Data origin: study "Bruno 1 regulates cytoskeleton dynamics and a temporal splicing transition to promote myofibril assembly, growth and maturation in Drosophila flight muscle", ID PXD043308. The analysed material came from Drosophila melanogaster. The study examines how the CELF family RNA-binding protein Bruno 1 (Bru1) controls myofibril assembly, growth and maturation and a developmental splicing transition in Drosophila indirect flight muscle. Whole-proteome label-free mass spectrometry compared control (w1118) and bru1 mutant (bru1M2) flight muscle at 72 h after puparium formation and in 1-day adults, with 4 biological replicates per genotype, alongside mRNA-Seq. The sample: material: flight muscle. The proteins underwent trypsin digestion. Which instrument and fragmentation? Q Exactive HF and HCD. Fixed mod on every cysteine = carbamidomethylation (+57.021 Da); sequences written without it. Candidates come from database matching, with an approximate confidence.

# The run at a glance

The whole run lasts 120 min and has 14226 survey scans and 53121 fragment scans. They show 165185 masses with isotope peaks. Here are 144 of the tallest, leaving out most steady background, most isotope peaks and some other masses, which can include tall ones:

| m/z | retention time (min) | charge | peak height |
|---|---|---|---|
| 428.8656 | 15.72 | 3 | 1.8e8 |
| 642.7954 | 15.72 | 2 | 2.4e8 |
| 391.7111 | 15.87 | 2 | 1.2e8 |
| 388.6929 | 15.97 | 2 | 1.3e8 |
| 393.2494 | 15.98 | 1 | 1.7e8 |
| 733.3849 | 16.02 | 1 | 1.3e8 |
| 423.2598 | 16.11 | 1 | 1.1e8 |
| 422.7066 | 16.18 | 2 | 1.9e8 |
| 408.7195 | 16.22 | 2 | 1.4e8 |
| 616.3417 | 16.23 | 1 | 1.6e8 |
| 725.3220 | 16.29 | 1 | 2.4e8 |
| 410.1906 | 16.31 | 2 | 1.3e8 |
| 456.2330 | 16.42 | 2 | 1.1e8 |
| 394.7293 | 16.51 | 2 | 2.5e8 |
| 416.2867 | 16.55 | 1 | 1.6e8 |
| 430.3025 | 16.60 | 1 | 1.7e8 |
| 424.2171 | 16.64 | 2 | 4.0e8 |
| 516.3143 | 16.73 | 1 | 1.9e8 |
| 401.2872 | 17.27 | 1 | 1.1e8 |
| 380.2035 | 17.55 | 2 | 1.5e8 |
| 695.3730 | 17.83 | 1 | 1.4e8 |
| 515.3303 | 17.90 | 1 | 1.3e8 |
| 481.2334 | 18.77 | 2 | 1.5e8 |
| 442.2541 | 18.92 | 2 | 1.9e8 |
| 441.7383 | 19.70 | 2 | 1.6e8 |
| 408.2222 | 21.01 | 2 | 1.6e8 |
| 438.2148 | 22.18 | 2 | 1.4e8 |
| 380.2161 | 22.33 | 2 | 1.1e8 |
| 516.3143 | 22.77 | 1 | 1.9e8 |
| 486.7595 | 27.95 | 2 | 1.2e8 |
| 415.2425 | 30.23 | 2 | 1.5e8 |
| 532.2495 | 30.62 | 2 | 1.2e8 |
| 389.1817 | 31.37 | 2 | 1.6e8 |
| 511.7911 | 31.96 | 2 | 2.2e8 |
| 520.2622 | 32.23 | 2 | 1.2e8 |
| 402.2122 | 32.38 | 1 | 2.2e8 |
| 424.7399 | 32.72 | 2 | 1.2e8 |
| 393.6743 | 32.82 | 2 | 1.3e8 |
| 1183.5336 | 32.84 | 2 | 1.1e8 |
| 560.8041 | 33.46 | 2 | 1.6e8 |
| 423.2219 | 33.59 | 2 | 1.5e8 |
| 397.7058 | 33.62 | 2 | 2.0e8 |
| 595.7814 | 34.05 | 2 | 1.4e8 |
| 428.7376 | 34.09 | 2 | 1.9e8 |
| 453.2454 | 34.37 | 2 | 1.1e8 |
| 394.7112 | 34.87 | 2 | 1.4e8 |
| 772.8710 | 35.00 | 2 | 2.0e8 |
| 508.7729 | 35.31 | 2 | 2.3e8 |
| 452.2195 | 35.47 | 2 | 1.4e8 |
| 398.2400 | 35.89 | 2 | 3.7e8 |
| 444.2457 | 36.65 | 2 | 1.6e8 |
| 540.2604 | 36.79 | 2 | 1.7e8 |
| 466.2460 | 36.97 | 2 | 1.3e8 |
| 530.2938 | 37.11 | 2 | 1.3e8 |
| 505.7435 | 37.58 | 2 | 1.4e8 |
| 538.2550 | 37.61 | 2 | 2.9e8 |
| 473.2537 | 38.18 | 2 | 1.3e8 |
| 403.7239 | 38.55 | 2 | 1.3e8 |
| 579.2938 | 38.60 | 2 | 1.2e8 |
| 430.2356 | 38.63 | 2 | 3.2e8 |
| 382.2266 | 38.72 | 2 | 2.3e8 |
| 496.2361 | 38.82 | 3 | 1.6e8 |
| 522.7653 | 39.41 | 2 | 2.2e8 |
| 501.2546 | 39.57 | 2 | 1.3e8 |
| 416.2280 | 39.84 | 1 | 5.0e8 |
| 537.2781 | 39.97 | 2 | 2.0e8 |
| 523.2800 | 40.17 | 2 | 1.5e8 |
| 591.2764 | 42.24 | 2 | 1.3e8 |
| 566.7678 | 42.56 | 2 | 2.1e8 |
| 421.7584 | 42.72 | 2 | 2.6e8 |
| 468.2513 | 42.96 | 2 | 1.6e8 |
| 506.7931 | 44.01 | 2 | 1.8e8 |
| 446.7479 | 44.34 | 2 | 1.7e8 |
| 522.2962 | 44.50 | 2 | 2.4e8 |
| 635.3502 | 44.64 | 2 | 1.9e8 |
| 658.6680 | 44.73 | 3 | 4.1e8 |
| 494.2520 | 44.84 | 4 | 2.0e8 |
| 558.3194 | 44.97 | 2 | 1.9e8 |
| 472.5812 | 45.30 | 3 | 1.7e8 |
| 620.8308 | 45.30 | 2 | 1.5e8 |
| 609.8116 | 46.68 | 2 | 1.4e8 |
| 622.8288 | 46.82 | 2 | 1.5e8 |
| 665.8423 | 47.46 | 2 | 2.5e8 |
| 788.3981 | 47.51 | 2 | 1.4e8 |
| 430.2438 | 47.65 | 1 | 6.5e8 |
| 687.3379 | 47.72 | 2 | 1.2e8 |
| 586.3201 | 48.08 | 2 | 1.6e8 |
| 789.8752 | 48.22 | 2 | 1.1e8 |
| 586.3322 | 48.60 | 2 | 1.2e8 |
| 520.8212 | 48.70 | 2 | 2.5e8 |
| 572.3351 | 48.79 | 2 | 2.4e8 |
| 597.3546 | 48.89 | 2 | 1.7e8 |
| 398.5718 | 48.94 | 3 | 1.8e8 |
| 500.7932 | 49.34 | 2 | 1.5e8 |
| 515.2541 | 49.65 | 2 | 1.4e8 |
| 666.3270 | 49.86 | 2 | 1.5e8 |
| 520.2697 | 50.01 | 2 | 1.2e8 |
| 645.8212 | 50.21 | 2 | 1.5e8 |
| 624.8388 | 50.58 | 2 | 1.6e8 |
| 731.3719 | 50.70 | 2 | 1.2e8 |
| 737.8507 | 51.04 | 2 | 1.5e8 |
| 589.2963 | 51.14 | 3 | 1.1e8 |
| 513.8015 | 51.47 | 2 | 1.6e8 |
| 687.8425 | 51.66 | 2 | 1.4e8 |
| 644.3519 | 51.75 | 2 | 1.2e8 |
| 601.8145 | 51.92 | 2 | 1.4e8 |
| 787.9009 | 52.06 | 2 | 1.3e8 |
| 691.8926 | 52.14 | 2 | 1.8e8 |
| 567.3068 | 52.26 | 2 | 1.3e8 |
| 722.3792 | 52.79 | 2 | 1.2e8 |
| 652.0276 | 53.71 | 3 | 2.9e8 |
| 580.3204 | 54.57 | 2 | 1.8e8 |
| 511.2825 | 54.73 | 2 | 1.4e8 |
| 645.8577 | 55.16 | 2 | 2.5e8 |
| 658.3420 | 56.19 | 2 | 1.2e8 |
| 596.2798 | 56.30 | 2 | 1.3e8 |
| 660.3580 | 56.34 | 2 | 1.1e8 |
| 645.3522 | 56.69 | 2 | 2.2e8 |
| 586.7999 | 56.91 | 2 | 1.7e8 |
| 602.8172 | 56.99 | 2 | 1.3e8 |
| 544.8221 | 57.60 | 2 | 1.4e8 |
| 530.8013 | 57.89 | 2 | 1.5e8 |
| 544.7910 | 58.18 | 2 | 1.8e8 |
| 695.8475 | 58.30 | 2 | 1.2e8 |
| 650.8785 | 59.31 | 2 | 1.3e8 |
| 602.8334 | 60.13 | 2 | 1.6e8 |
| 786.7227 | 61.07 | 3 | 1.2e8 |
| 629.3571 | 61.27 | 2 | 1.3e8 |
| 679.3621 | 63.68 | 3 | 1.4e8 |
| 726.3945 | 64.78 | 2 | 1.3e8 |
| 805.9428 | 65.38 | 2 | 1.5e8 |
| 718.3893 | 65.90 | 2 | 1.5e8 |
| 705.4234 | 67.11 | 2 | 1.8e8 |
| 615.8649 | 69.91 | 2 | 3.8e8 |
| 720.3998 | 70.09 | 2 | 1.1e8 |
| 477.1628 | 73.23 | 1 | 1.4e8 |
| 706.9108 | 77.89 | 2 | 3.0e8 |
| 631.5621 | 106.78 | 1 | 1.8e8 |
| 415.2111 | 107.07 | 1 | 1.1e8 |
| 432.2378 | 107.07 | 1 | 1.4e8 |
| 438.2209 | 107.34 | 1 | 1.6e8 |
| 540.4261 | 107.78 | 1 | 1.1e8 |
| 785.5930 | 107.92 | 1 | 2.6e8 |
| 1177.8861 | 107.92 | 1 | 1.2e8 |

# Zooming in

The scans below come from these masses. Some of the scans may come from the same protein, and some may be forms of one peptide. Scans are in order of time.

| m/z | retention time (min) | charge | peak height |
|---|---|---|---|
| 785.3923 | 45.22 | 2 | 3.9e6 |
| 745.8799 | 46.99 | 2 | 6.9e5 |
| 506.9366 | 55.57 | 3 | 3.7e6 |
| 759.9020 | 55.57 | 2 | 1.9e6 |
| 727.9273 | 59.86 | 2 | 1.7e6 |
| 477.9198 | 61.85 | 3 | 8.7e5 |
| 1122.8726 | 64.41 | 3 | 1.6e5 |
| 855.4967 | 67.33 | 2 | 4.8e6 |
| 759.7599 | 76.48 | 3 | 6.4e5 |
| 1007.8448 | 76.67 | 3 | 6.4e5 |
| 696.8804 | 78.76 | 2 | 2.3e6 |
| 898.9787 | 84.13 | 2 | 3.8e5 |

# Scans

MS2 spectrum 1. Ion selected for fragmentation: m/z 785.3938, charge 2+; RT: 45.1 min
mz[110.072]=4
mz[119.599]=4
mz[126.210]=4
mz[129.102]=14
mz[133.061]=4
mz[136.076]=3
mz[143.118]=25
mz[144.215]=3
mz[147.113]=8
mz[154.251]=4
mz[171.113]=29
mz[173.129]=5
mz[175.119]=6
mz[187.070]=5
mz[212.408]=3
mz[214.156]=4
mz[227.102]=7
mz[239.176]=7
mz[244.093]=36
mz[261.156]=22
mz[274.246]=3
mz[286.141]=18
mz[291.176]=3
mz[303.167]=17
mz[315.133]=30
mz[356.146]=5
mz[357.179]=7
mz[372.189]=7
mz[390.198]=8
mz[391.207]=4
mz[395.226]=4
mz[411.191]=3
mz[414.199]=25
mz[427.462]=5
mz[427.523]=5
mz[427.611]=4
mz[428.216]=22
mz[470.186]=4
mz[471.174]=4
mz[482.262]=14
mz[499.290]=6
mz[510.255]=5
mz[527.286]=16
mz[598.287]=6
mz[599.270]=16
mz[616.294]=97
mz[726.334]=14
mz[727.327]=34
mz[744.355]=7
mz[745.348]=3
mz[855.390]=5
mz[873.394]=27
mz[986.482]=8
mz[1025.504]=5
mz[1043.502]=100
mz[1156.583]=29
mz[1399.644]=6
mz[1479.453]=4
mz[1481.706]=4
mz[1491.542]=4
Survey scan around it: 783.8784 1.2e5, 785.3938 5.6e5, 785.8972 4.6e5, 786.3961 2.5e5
Identified fragments: 129.102 is y1-H2O+; 143.118 is a2+; 147.113 is y1+; 171.113 is b2+; 187.070 is int. AD; 227.102 is int. PE; 244.093 is int. DQ; 261.156 is y2+; 286.141 is b3+; 315.133 is int. ADQ; 356.146 is int. PEE; 357.179 is int. DQL; 372.189 is y3-H2O+; 390.198 is y3+; 414.199 is b4+; 428.216 is int. ADQL; 470.186 is int. PEEN; 499.290 is a5+; 510.255 is b5-NH3+; 527.286 is b5+; 598.287 is y5-H2O+; 599.270 is y5-NH3+; 616.294 is y5+; 726.334 is y6-H2O+; 727.327 is y6-NH3+; 744.355 is y6+; 855.390 is y7-H2O+; 873.394 is y7+; 986.482 is y8+; 1043.502 is y9+; 1156.583 is y10+
Candidate: VADQLGLEQPEENK
Reliability: near certain
Source protein: LD43650p (Mtch, Q9V3Y4)

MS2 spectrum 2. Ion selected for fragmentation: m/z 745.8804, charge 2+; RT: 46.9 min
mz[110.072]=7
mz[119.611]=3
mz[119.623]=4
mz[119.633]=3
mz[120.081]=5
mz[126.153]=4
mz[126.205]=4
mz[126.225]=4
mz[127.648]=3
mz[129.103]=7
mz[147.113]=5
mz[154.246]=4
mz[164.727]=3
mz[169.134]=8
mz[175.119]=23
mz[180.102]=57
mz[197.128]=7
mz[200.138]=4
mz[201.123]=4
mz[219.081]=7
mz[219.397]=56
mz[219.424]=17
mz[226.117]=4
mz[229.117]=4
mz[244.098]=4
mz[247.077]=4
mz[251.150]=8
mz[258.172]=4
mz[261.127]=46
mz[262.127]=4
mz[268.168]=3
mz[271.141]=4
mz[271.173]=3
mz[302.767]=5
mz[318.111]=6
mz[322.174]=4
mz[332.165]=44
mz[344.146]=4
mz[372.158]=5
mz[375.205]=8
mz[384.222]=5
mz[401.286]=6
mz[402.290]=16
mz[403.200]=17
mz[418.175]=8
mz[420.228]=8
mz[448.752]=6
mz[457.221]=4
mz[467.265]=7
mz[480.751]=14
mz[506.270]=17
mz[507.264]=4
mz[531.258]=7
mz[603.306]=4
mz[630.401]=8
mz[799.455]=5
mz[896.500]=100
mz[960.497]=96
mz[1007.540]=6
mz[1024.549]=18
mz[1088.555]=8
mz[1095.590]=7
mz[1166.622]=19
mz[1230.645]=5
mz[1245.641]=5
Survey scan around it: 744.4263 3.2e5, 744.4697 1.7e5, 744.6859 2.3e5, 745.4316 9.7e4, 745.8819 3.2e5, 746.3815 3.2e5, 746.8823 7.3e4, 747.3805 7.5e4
Identified fragments: 175.119 is y1+; 197.128 is b2-CH4SO+; 261.127 is b2+; 268.168 is b3-CH4SO+; 271.141 is int. AAQ; 332.165 is b3+; 375.205 is a4+; 403.200 is b4+; 418.175 is int. M(+15.99)AAQ; 448.752 is y8-CH4SO++; 480.751 is y8++; 506.270 is y4+; 531.258 is b5+; 896.500 is y8-CH4SO+; 960.497 is y8+; 1088.555 is y9+; 1095.590 is y10-CH4SO+
Candidate: LM(+15.99)AAQPPIM(+15.99)PAYR
Reliability: near certain
Source protein: LD43650p (Mtch, Q9V3Y4)

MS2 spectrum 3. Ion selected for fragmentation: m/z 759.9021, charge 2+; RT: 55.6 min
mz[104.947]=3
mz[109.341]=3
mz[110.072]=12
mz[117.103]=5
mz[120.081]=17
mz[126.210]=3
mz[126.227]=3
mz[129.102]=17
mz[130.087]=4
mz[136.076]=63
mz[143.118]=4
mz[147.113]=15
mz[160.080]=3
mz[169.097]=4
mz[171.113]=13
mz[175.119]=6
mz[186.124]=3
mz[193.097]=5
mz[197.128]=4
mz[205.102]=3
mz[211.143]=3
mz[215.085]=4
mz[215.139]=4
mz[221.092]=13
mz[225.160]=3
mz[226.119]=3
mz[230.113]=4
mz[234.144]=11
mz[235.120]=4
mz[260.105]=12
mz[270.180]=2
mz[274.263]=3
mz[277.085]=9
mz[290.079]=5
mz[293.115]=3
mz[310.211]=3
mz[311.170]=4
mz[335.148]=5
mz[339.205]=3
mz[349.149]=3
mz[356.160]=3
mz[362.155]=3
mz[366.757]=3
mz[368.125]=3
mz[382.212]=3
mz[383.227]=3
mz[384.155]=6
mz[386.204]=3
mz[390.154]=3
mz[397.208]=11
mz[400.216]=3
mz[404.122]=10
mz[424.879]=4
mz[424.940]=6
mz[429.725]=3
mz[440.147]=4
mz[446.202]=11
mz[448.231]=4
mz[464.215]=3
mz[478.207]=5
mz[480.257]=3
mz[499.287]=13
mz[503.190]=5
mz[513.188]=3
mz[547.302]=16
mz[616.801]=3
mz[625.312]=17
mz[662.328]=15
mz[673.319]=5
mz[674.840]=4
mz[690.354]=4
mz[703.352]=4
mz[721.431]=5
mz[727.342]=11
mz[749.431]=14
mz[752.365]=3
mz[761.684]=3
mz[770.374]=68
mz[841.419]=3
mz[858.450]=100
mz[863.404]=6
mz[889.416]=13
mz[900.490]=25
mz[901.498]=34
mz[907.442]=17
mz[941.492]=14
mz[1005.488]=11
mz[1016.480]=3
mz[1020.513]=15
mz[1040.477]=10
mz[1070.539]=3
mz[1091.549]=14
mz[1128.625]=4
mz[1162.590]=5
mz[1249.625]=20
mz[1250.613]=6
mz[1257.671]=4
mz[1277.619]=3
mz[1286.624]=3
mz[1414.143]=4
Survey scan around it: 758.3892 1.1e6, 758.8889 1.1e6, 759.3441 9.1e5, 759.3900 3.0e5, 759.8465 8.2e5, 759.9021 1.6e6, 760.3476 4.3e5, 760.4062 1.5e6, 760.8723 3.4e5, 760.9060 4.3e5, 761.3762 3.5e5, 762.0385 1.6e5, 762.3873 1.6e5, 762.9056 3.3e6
Identified fragments: 110.072 is imm(H); 120.081 is imm(F); 129.102 is y1-H2O+; 130.087 is y1-NH3+; 136.076 is imm(Y); 143.118 is a2+; 147.113 is y1+; 171.113 is b2+; 230.113 is int. SAA; 234.144 is y2+; 235.120 is int. HP; 270.180 is b3+; 293.115 is int. EY; 339.205 is b4-H2O+; 397.208 is y3+; 499.287 is b6+; 616.801 is y11-NH3++; 625.312 is y11++; 673.319 is y5+; 674.840 is y12++; 703.352 is y13++; 721.431 is a8+; 749.431 is b8+; 752.365 is y6-H2O+; 770.374 is y6+; 889.416 is y7-H2O+; 1020.513 is y8+; 1091.549 is y9+; 1162.590 is y10+; 1249.625 is y11+
Candidate: LGVSAALHPFEYSK
Reliability: near certain
Source protein: LD43650p (Mtch, Q9V3Y4)

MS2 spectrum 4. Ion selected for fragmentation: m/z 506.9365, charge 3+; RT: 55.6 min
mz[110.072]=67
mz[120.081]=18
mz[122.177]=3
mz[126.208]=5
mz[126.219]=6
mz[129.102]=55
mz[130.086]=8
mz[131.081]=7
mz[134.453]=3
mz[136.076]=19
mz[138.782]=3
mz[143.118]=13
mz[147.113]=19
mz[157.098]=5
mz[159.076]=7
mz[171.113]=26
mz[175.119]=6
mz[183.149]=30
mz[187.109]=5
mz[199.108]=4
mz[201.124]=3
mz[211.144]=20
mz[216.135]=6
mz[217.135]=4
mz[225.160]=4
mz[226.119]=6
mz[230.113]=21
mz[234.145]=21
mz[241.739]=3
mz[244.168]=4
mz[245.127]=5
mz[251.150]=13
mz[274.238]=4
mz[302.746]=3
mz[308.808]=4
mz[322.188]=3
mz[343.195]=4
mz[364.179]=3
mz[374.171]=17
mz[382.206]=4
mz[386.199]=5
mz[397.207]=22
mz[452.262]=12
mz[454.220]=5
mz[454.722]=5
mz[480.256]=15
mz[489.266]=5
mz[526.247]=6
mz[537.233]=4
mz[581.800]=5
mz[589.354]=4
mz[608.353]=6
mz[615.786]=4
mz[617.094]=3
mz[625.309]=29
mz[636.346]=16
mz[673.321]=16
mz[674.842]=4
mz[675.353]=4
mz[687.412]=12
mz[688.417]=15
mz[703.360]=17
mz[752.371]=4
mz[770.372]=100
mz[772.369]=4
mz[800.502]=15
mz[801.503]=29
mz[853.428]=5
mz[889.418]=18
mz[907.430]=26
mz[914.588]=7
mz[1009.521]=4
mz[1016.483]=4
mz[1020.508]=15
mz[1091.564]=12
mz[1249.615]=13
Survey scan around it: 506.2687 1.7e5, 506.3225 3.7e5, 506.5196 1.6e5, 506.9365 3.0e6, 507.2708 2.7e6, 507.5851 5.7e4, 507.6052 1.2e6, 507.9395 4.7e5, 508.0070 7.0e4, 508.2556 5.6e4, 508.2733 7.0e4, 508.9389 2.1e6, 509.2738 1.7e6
Same neutral mass as scan 3, at another charge and at about the same time. Recurring here: that scan's y5+, y6+, y8+, y9+, y11+, y11++, y12++ and y13++.
Identified fragments: 110.072 is imm(H); 120.081 is imm(F); 129.102 is y1-H2O+; 130.086 is y1-NH3+; 131.081 is int. SA-CO; 136.076 is imm(Y); 143.118 is a2+; 147.113 is y1+; 157.098 is int. GV; 159.076 is int. SA; 171.113 is b2+; 187.109 is int. VS; 199.108 is y3++; 216.135 is y2-H2O+; 217.135 is int. PF-CO; 230.113 is int. SAA; 234.145 is y2+; 245.127 is int. PF; 251.150 is int. LH; 322.188 is int. ALH; 343.195 is int. SAAL; 374.171 is int. PFE; 397.207 is y3+; 454.220 is y7++; 454.722 is y7++ M+1; 526.247 is y4+; 537.233 is int. PFEY; 581.800 is y10++; 625.309 is y11++; 673.321 is y5+; 674.842 is y12++; 703.360 is y13++; 752.371 is y6-H2O+; 770.372 is y6+; 889.418 is y7-H2O+; 907.430 is y7+; 1020.508 is y8+; 1091.564 is y9+; 1249.615 is y11+
Candidate: LGVSAALHPFEYSK
Reliability: near certain
Source protein: LD43650p (Mtch, Q9V3Y4)

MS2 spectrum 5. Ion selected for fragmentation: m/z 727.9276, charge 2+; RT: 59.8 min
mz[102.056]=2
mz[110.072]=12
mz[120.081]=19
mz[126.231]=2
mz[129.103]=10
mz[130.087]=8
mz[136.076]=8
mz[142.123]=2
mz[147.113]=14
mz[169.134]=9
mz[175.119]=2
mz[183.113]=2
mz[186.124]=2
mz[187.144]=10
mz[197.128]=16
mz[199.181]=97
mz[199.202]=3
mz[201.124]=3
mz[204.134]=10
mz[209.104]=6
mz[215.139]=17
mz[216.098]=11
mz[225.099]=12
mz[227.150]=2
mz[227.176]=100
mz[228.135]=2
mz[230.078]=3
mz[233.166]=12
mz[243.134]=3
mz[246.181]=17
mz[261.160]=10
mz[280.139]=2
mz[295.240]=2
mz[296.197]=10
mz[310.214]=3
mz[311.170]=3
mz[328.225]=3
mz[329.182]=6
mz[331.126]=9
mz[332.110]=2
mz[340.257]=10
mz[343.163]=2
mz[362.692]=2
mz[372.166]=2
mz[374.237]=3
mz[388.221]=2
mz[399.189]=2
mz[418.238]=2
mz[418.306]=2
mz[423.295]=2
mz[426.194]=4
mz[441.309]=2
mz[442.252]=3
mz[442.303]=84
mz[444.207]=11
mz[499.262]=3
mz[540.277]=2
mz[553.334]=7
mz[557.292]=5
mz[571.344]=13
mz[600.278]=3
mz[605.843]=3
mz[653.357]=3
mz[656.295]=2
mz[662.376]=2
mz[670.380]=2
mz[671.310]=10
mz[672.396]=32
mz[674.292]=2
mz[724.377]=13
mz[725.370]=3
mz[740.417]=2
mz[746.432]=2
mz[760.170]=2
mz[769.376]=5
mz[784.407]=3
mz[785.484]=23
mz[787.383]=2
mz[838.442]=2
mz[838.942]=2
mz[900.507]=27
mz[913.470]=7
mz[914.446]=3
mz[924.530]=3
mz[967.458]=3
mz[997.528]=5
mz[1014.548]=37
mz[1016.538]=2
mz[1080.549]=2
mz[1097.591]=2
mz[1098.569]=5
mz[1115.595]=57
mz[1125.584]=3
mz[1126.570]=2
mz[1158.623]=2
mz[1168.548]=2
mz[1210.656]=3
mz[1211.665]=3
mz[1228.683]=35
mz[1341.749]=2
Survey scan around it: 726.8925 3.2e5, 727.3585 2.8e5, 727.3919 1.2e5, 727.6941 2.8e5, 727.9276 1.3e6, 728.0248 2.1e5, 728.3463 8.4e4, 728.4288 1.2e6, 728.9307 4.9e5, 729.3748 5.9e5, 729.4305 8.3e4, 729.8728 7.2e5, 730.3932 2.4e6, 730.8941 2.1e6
Identified fragments: 102.056 is imm(E); 129.103 is y1-H2O+; 130.087 is y1-NH3+; 147.113 is y1+; 169.134 is int. PV-CO; 187.144 is int. LT-CO; 197.128 is int. PV; 199.181 is a2+; 215.139 is int. LT; 216.098 is int. TN; 227.176 is b2+; 230.078 is int. ND; 246.181 is y2+; 296.197 is int. PVV; 311.170 is int. LTN-H2O; 328.225 is y3-NH3+; 329.182 is int. LTN; 331.126 is int. TND; 340.257 is b3+; 343.163 is int. NDL; 423.295 is b4-H2O+; 441.309 is b4+; 442.303 is y4+; 444.207 is int. LTND; 499.262 is y9-NH3++; 553.334 is y5-H2O+; 571.344 is y5+; 605.843 is y11-H2O++; 653.357 is b6-NH3+; 662.376 is y12-H2O++; 670.380 is b6+; 672.396 is y6+; 785.484 is y7+; 900.507 is y8+; 997.528 is y9-NH3+; 1014.548 is y9+; 1097.591 is y10-H2O+; 1098.569 is y10-NH3+; 1115.595 is y10+; 1210.656 is y11-H2O+; 1211.665 is y11-NH3+; 1228.683 is y11+; 1341.749 is y12+
Candidate: ILLTNDLTEPVVK
Reliability: near certain
Source protein: NIF3-like protein 1 (anon-35F/36A, Q9NK57)

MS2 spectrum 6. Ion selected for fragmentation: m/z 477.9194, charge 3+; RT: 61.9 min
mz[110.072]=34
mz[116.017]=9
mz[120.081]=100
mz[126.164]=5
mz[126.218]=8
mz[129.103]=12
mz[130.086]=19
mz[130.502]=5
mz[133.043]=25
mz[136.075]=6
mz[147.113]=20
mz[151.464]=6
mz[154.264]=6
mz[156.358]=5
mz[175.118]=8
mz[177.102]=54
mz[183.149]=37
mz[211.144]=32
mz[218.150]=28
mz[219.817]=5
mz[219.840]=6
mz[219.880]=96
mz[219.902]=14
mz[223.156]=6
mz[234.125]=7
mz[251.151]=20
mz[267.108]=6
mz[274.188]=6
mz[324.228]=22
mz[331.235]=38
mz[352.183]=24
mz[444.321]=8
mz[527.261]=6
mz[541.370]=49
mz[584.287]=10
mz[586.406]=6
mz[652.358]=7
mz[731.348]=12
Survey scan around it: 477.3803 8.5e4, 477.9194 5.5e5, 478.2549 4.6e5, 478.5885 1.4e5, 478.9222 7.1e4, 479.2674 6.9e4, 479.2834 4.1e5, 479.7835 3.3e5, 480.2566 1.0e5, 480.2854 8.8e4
Identified fragments: 110.072 is imm(H); 120.081 is imm(F); 129.103 is y1-H2O+; 130.086 is y1-NH3+; 133.043 is imm(C(cam)); 147.113 is y1+; 177.102 is a2+; 183.149 is int. PI-CO; 211.144 is int. PI; 218.150 is y2+; 223.156 is int. LH-CO; 251.151 is int. LH; 267.108 is int. HE; 324.228 is int. PIL; 331.235 is y3+; 444.321 is y4+; 527.261 is int. FLHE; 541.370 is y5+; 584.287 is b5+; 731.348 is b6+
Candidate: GFLHEFCPILAK
Reliability: near certain
Source protein: NIF3-like protein 1 (anon-35F/36A, Q9NK57)

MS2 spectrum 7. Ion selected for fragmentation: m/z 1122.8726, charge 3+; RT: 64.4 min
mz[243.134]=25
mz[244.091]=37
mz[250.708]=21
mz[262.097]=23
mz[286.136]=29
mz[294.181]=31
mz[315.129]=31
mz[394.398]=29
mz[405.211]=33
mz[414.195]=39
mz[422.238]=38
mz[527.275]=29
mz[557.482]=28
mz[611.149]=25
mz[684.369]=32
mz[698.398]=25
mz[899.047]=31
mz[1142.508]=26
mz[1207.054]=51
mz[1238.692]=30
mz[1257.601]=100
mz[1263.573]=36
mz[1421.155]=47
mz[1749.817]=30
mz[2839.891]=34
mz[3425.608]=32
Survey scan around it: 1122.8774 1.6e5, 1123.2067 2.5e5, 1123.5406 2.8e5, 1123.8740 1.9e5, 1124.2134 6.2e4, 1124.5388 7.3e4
Against scan 1, the neutral mass is about 1796.82 Da heavier. The peaks in common include scan 1's b3+, b4+ and b5+.
Identified fragments: 243.134 is int. LE; 244.091 is int. DQ; 286.136 is b3+; 294.181 is y2+; 315.129 is int. ADQ; 405.211 is y3-NH3+; 414.195 is b4+; 422.238 is y3+; 527.275 is b5+; 684.369 is y5+; 1207.054 is y20++; 1257.601 is y10+
Candidate: VADQLGLEQPEENKDDSQLSDEELYVQFK
Reliability: very likely
Source protein: LD43650p (Mtch, Q9V3Y4)

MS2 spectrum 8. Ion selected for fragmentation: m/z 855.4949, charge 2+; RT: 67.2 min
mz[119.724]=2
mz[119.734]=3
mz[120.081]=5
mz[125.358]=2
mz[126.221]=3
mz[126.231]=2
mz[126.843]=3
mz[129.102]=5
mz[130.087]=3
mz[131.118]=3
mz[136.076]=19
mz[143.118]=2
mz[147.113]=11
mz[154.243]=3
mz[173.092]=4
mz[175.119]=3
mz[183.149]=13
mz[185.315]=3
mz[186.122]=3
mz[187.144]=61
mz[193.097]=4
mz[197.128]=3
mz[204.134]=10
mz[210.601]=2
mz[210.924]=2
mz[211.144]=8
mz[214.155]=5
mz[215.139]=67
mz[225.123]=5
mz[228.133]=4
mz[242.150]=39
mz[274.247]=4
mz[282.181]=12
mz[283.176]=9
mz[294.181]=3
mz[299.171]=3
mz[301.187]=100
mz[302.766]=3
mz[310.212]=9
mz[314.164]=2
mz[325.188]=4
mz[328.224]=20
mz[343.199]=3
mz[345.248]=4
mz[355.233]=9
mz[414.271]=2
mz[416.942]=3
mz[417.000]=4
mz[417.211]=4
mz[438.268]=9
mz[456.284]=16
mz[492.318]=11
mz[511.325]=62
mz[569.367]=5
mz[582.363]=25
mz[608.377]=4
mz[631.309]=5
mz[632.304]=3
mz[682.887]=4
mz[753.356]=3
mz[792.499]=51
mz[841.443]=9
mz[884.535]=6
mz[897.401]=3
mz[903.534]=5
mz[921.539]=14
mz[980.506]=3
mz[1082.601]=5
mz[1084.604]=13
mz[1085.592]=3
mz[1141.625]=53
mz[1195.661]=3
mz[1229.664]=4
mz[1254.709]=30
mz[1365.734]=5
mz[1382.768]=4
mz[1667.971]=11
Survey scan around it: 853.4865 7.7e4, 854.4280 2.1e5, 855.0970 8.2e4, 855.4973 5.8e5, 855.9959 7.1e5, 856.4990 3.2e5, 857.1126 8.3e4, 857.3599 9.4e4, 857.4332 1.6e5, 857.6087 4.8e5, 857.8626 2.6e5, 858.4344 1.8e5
Identified fragments: 129.102 is y1-H2O+; 130.087 is y1-NH3+; 136.076 is imm(Y); 147.113 is y1+; 183.149 is int. PI-CO; 186.122 is y2-H2O+; 187.144 is a2+; 197.128 is b2-H2O+; 204.134 is y2+; 211.144 is int. PI; 214.155 is int. IQ-CO; 215.139 is b2+; 242.150 is int. IQ; 282.181 is int. PIA; 283.176 is y3-H2O+; 299.171 is int. QLG; 301.187 is y3+; 310.212 is b3-H2O+; 328.224 is b3+; 355.233 is int. LIQ; 414.271 is y4+; 438.268 is b4-H2O+; 456.284 is b4+; 492.318 is int. PIAPL; 511.325 is y5+; 569.367 is b5+; 582.363 is y6+; 608.377 is b6-H2O+; 682.887 is y13-H2O++; 792.499 is y8+; 903.534 is y9-H2O+; 921.539 is y9+; 1084.604 is y10+; 1141.625 is y11+; 1254.709 is y12+; 1365.734 is y13-NH3+; 1382.768 is y13+
Candidate: TLIQLGYEPIAPLPGK
Reliability: near certain
Source protein: LD43650p (Mtch, Q9V3Y4)

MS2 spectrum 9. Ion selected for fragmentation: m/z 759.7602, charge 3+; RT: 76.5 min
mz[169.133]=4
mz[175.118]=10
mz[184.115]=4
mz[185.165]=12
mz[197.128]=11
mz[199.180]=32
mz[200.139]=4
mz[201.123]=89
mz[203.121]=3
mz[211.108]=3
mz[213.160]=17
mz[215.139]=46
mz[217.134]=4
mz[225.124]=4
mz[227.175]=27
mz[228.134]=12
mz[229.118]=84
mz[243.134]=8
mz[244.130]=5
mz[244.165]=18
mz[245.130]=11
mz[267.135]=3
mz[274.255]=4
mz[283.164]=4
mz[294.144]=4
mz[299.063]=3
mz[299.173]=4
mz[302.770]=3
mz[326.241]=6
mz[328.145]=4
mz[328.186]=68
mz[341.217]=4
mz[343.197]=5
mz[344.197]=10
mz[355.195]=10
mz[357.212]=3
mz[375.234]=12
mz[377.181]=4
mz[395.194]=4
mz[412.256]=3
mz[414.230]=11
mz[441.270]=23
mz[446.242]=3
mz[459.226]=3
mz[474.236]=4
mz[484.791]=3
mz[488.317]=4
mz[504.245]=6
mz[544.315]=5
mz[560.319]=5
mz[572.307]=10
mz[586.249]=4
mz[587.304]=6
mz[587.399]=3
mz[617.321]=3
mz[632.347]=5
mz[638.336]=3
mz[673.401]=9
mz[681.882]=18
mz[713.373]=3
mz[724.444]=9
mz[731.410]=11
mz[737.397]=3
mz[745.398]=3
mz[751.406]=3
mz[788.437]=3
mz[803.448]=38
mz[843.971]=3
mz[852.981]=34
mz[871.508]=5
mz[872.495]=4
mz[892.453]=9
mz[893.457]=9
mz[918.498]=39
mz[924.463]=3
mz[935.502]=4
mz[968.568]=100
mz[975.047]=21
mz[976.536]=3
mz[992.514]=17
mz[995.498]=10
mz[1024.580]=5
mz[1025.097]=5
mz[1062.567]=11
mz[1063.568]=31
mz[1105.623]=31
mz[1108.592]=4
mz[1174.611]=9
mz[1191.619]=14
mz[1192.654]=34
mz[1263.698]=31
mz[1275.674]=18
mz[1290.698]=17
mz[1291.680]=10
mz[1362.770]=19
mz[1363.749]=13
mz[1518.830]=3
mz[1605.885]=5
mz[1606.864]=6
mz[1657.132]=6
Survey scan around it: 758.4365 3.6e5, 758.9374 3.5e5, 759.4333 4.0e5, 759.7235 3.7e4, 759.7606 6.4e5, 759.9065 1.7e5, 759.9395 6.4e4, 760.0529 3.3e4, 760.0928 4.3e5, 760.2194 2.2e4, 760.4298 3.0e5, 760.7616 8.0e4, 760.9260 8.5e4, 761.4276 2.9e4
Identified fragments: 175.118 is y1+; 185.165 is int. IV-CO; 201.123 is a2+; 211.108 is b2-H2O+; 213.160 is int. IV; 229.118 is b2+; 244.130 is int. VSG; 245.130 is int. LM; 326.241 is int. IVL; 328.186 is b3+; 343.197 is int. VSGV; 344.197 is int. VLM; 357.212 is int. VVAS; 375.234 is y3+; 441.270 is b4+; 484.791 is y8++; 488.317 is y4+; 544.315 is y9-H2O++; 572.307 is b5+; 632.347 is y11++; 681.882 is y12++; 724.444 is y6+; 731.410 is y13++; 751.406 is y14-NH3++; 803.448 is y15++; 843.971 is y16-H2O++; 852.981 is y16++; 871.508 is y7+; 918.498 is y17++; 968.568 is y8+; 975.047 is y18++; 1024.580 is y19++; 1105.623 is y9+; 1192.654 is y10+; 1263.698 is y11+; 1290.698 is b13-H2O+; 1362.770 is y12+; 1518.830 is y14+; 1605.885 is y15+
Candidate: DIVLMVSGVVASHPFHVISLR selected as M+1
Reliability: near certain
Source protein: LD43650p (Mtch, Q9V3Y4)

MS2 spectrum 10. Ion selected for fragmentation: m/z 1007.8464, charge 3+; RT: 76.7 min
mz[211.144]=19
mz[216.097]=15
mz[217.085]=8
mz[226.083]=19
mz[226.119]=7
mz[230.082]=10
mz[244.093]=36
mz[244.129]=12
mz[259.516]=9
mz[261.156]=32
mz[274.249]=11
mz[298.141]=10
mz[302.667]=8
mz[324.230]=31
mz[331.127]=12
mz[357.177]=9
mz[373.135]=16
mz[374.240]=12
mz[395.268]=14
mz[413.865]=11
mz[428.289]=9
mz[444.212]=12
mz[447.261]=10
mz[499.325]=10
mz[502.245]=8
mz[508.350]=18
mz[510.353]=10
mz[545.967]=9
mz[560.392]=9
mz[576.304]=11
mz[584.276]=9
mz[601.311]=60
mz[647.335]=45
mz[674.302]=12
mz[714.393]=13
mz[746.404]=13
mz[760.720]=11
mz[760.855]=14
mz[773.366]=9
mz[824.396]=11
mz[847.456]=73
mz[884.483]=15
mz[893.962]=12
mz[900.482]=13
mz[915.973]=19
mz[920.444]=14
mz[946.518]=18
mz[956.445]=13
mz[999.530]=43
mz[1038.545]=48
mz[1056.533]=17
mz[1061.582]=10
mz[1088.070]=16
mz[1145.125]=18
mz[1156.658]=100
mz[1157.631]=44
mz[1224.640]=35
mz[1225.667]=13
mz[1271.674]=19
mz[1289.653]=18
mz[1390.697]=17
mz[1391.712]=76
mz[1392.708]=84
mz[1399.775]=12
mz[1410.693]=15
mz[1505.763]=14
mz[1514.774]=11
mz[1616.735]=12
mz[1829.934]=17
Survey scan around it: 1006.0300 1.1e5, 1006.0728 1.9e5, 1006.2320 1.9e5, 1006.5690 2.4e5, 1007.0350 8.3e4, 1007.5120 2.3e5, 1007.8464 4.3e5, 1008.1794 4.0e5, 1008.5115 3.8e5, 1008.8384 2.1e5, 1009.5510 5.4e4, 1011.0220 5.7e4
Identified fragments: 244.129 is y2-NH3+; 261.156 is y2+; 298.141 is b3-NH3+; 357.177 is int. LNE; 373.135 is int. NEE; 374.240 is y3+; 444.212 is b4+; 576.304 is y5+; 647.335 is y6+; 746.404 is y7+; 847.456 is y8+; 946.518 is y9+; 1038.545 is y19++; 1088.070 is y20++; 1156.658 is y11+; 1224.640 is y22++; 1271.674 is y12+; 1399.775 is y13+; 1410.693 is y25++; 1829.934 is y17+
Candidate: SLNEECLVFVSEVDKDPLVTVASDINK selected as M+1
Reliability: near certain
Source protein: NIF3-like protein 1 (anon-35F/36A, Q9NK57)

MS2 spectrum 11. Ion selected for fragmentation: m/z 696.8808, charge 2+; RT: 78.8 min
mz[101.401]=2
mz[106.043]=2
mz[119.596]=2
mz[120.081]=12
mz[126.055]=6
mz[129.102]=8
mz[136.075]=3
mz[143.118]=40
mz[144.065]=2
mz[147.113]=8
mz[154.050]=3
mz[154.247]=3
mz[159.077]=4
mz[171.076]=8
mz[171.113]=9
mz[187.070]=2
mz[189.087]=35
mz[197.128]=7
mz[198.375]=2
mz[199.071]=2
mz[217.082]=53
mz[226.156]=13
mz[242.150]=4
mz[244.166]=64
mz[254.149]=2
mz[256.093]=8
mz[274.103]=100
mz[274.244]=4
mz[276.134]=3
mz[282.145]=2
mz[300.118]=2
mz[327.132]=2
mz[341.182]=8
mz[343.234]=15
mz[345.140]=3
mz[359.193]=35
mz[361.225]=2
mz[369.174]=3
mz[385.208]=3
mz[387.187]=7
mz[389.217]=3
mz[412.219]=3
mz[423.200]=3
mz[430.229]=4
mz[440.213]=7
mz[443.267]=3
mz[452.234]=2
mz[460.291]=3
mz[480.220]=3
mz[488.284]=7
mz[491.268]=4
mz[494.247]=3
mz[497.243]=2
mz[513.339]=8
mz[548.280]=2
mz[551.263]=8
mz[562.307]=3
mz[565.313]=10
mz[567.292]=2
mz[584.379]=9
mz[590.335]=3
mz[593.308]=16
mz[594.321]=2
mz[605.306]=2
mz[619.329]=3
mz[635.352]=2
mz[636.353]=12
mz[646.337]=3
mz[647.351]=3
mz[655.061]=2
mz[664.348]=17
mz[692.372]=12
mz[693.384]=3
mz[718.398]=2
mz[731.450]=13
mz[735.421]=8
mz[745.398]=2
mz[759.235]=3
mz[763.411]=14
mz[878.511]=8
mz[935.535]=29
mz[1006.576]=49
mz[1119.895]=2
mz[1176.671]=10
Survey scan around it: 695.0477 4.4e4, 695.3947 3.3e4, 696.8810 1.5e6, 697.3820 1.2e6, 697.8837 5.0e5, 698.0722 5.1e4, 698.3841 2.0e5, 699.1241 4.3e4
Identified fragments: 120.081 is imm(F); 129.102 is y1-H2O+; 143.118 is int. GI-CO; 147.113 is y1+; 159.077 is int. EG-CO; 171.113 is int. GI; 187.070 is int. EG; 189.087 is a2+; 197.128 is int. VP; 199.071 is b2-H2O+; 217.082 is b2+; 226.156 is y2-H2O+; 242.150 is int. GIA; 244.166 is y2+; 256.093 is b3-H2O+; 274.103 is b3+; 276.134 is int. AGF; 343.234 is y3+; 359.193 is a4+; 369.174 is b4-H2O+; 387.187 is b4+; 389.217 is int. IAGF; 423.200 is int. AGFF; 440.213 is b5-H2O+; 513.339 is y5+; 584.379 is y6+; 731.450 is y7+; 878.511 is y8+; 935.535 is y9+; 1006.576 is y10+; 1176.671 is y12+
Candidate: SEGIAGFFAGLVPK
Reliability: near certain
Source protein: LD43650p (Mtch, Q9V3Y4)

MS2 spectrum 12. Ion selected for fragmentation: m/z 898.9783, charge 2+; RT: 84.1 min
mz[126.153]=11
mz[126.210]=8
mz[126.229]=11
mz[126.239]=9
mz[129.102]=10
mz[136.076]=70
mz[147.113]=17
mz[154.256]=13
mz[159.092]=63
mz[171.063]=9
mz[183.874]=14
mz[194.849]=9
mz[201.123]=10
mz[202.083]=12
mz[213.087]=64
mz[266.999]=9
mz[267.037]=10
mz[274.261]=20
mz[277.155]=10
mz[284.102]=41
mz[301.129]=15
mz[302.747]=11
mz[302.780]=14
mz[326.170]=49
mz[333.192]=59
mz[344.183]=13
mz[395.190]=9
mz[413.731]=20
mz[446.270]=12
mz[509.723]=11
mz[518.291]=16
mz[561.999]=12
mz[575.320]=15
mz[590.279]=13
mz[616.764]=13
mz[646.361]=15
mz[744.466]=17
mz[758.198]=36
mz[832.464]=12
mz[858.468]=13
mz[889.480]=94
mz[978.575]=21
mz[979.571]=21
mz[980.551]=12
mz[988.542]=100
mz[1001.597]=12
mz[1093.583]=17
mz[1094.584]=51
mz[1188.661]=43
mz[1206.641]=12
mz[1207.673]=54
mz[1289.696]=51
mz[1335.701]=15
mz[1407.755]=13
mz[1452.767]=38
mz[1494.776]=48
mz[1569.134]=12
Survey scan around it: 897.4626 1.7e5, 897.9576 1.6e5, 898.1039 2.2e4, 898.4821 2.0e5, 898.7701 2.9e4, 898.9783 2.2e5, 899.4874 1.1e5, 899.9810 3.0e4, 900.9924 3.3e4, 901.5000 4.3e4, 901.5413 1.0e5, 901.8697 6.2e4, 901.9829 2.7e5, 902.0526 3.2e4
Identified fragments: 129.102 is y1-H2O+; 136.076 is imm(Y); 147.113 is y1+; 159.092 is imm(W); 201.123 is int. SI; 213.087 is b2-H2O+; 277.155 is int. LY; 326.170 is b3-H2O+; 333.192 is y2+; 344.183 is b3+; 446.270 is y3+; 575.320 is y4+; 590.279 is b5-H2O+; 646.361 is y5+; 832.464 is y7+; 889.480 is y8+; 988.542 is y9+; 1188.661 is y11+; 1289.696 is y12+; 1452.767 is y13+
Candidate: ETLYTSIVGSVAEIWK selected as M+1
Reliability: near certain
Source protein: LD43650p (Mtch, Q9V3Y4)

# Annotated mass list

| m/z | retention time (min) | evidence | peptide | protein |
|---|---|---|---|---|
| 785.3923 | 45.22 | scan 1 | VADQLGLEQPEENK | Mtch |
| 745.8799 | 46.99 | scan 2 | LM(+15.99)AAQPPIM(+15.99)PAYR | Mtch |
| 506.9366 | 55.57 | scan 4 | LGVSAALHPFEYSK | Mtch |
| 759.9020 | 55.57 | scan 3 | LGVSAALHPFEYSK | Mtch |
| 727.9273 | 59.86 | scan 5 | ILLTNDLTEPVVK | anon-35F/36A |
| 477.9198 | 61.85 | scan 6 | GFLHEFCPILAK | anon-35F/36A |
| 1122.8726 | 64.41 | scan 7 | VADQLGLEQPEENKDDSQLSDEELYVQFK | Mtch |
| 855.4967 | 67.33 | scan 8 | TLIQLGYEPIAPLPGK | Mtch |
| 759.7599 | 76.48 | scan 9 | DIVLMVSGVVASHPFHVISLR selected as M+1 | Mtch |
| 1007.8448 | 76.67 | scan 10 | SLNEECLVFVSEVDKDPLVTVASDINK selected as M+1 | anon-35F/36A |
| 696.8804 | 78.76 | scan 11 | SEGIAGFFAGLVPK | Mtch |
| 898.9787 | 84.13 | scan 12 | ETLYTSIVGSVAEIWK selected as M+1 | Mtch |

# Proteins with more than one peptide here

- Scans 1, 2, 3, 4, 7, 8, 9, 11 and 12: 8 peptides of LD43650p (Mtch, Q9V3Y4). These scans cover residues 25-54, 104-132, 138-158, 167-196 and 257-269 of its 316 residues.
- Scans 5, 6 and 10: 3 peptides of NIF3-like protein 1 (anon-35F/36A, Q9NK57). These scans cover residues 50-62 and 240-278 of its 292 residues.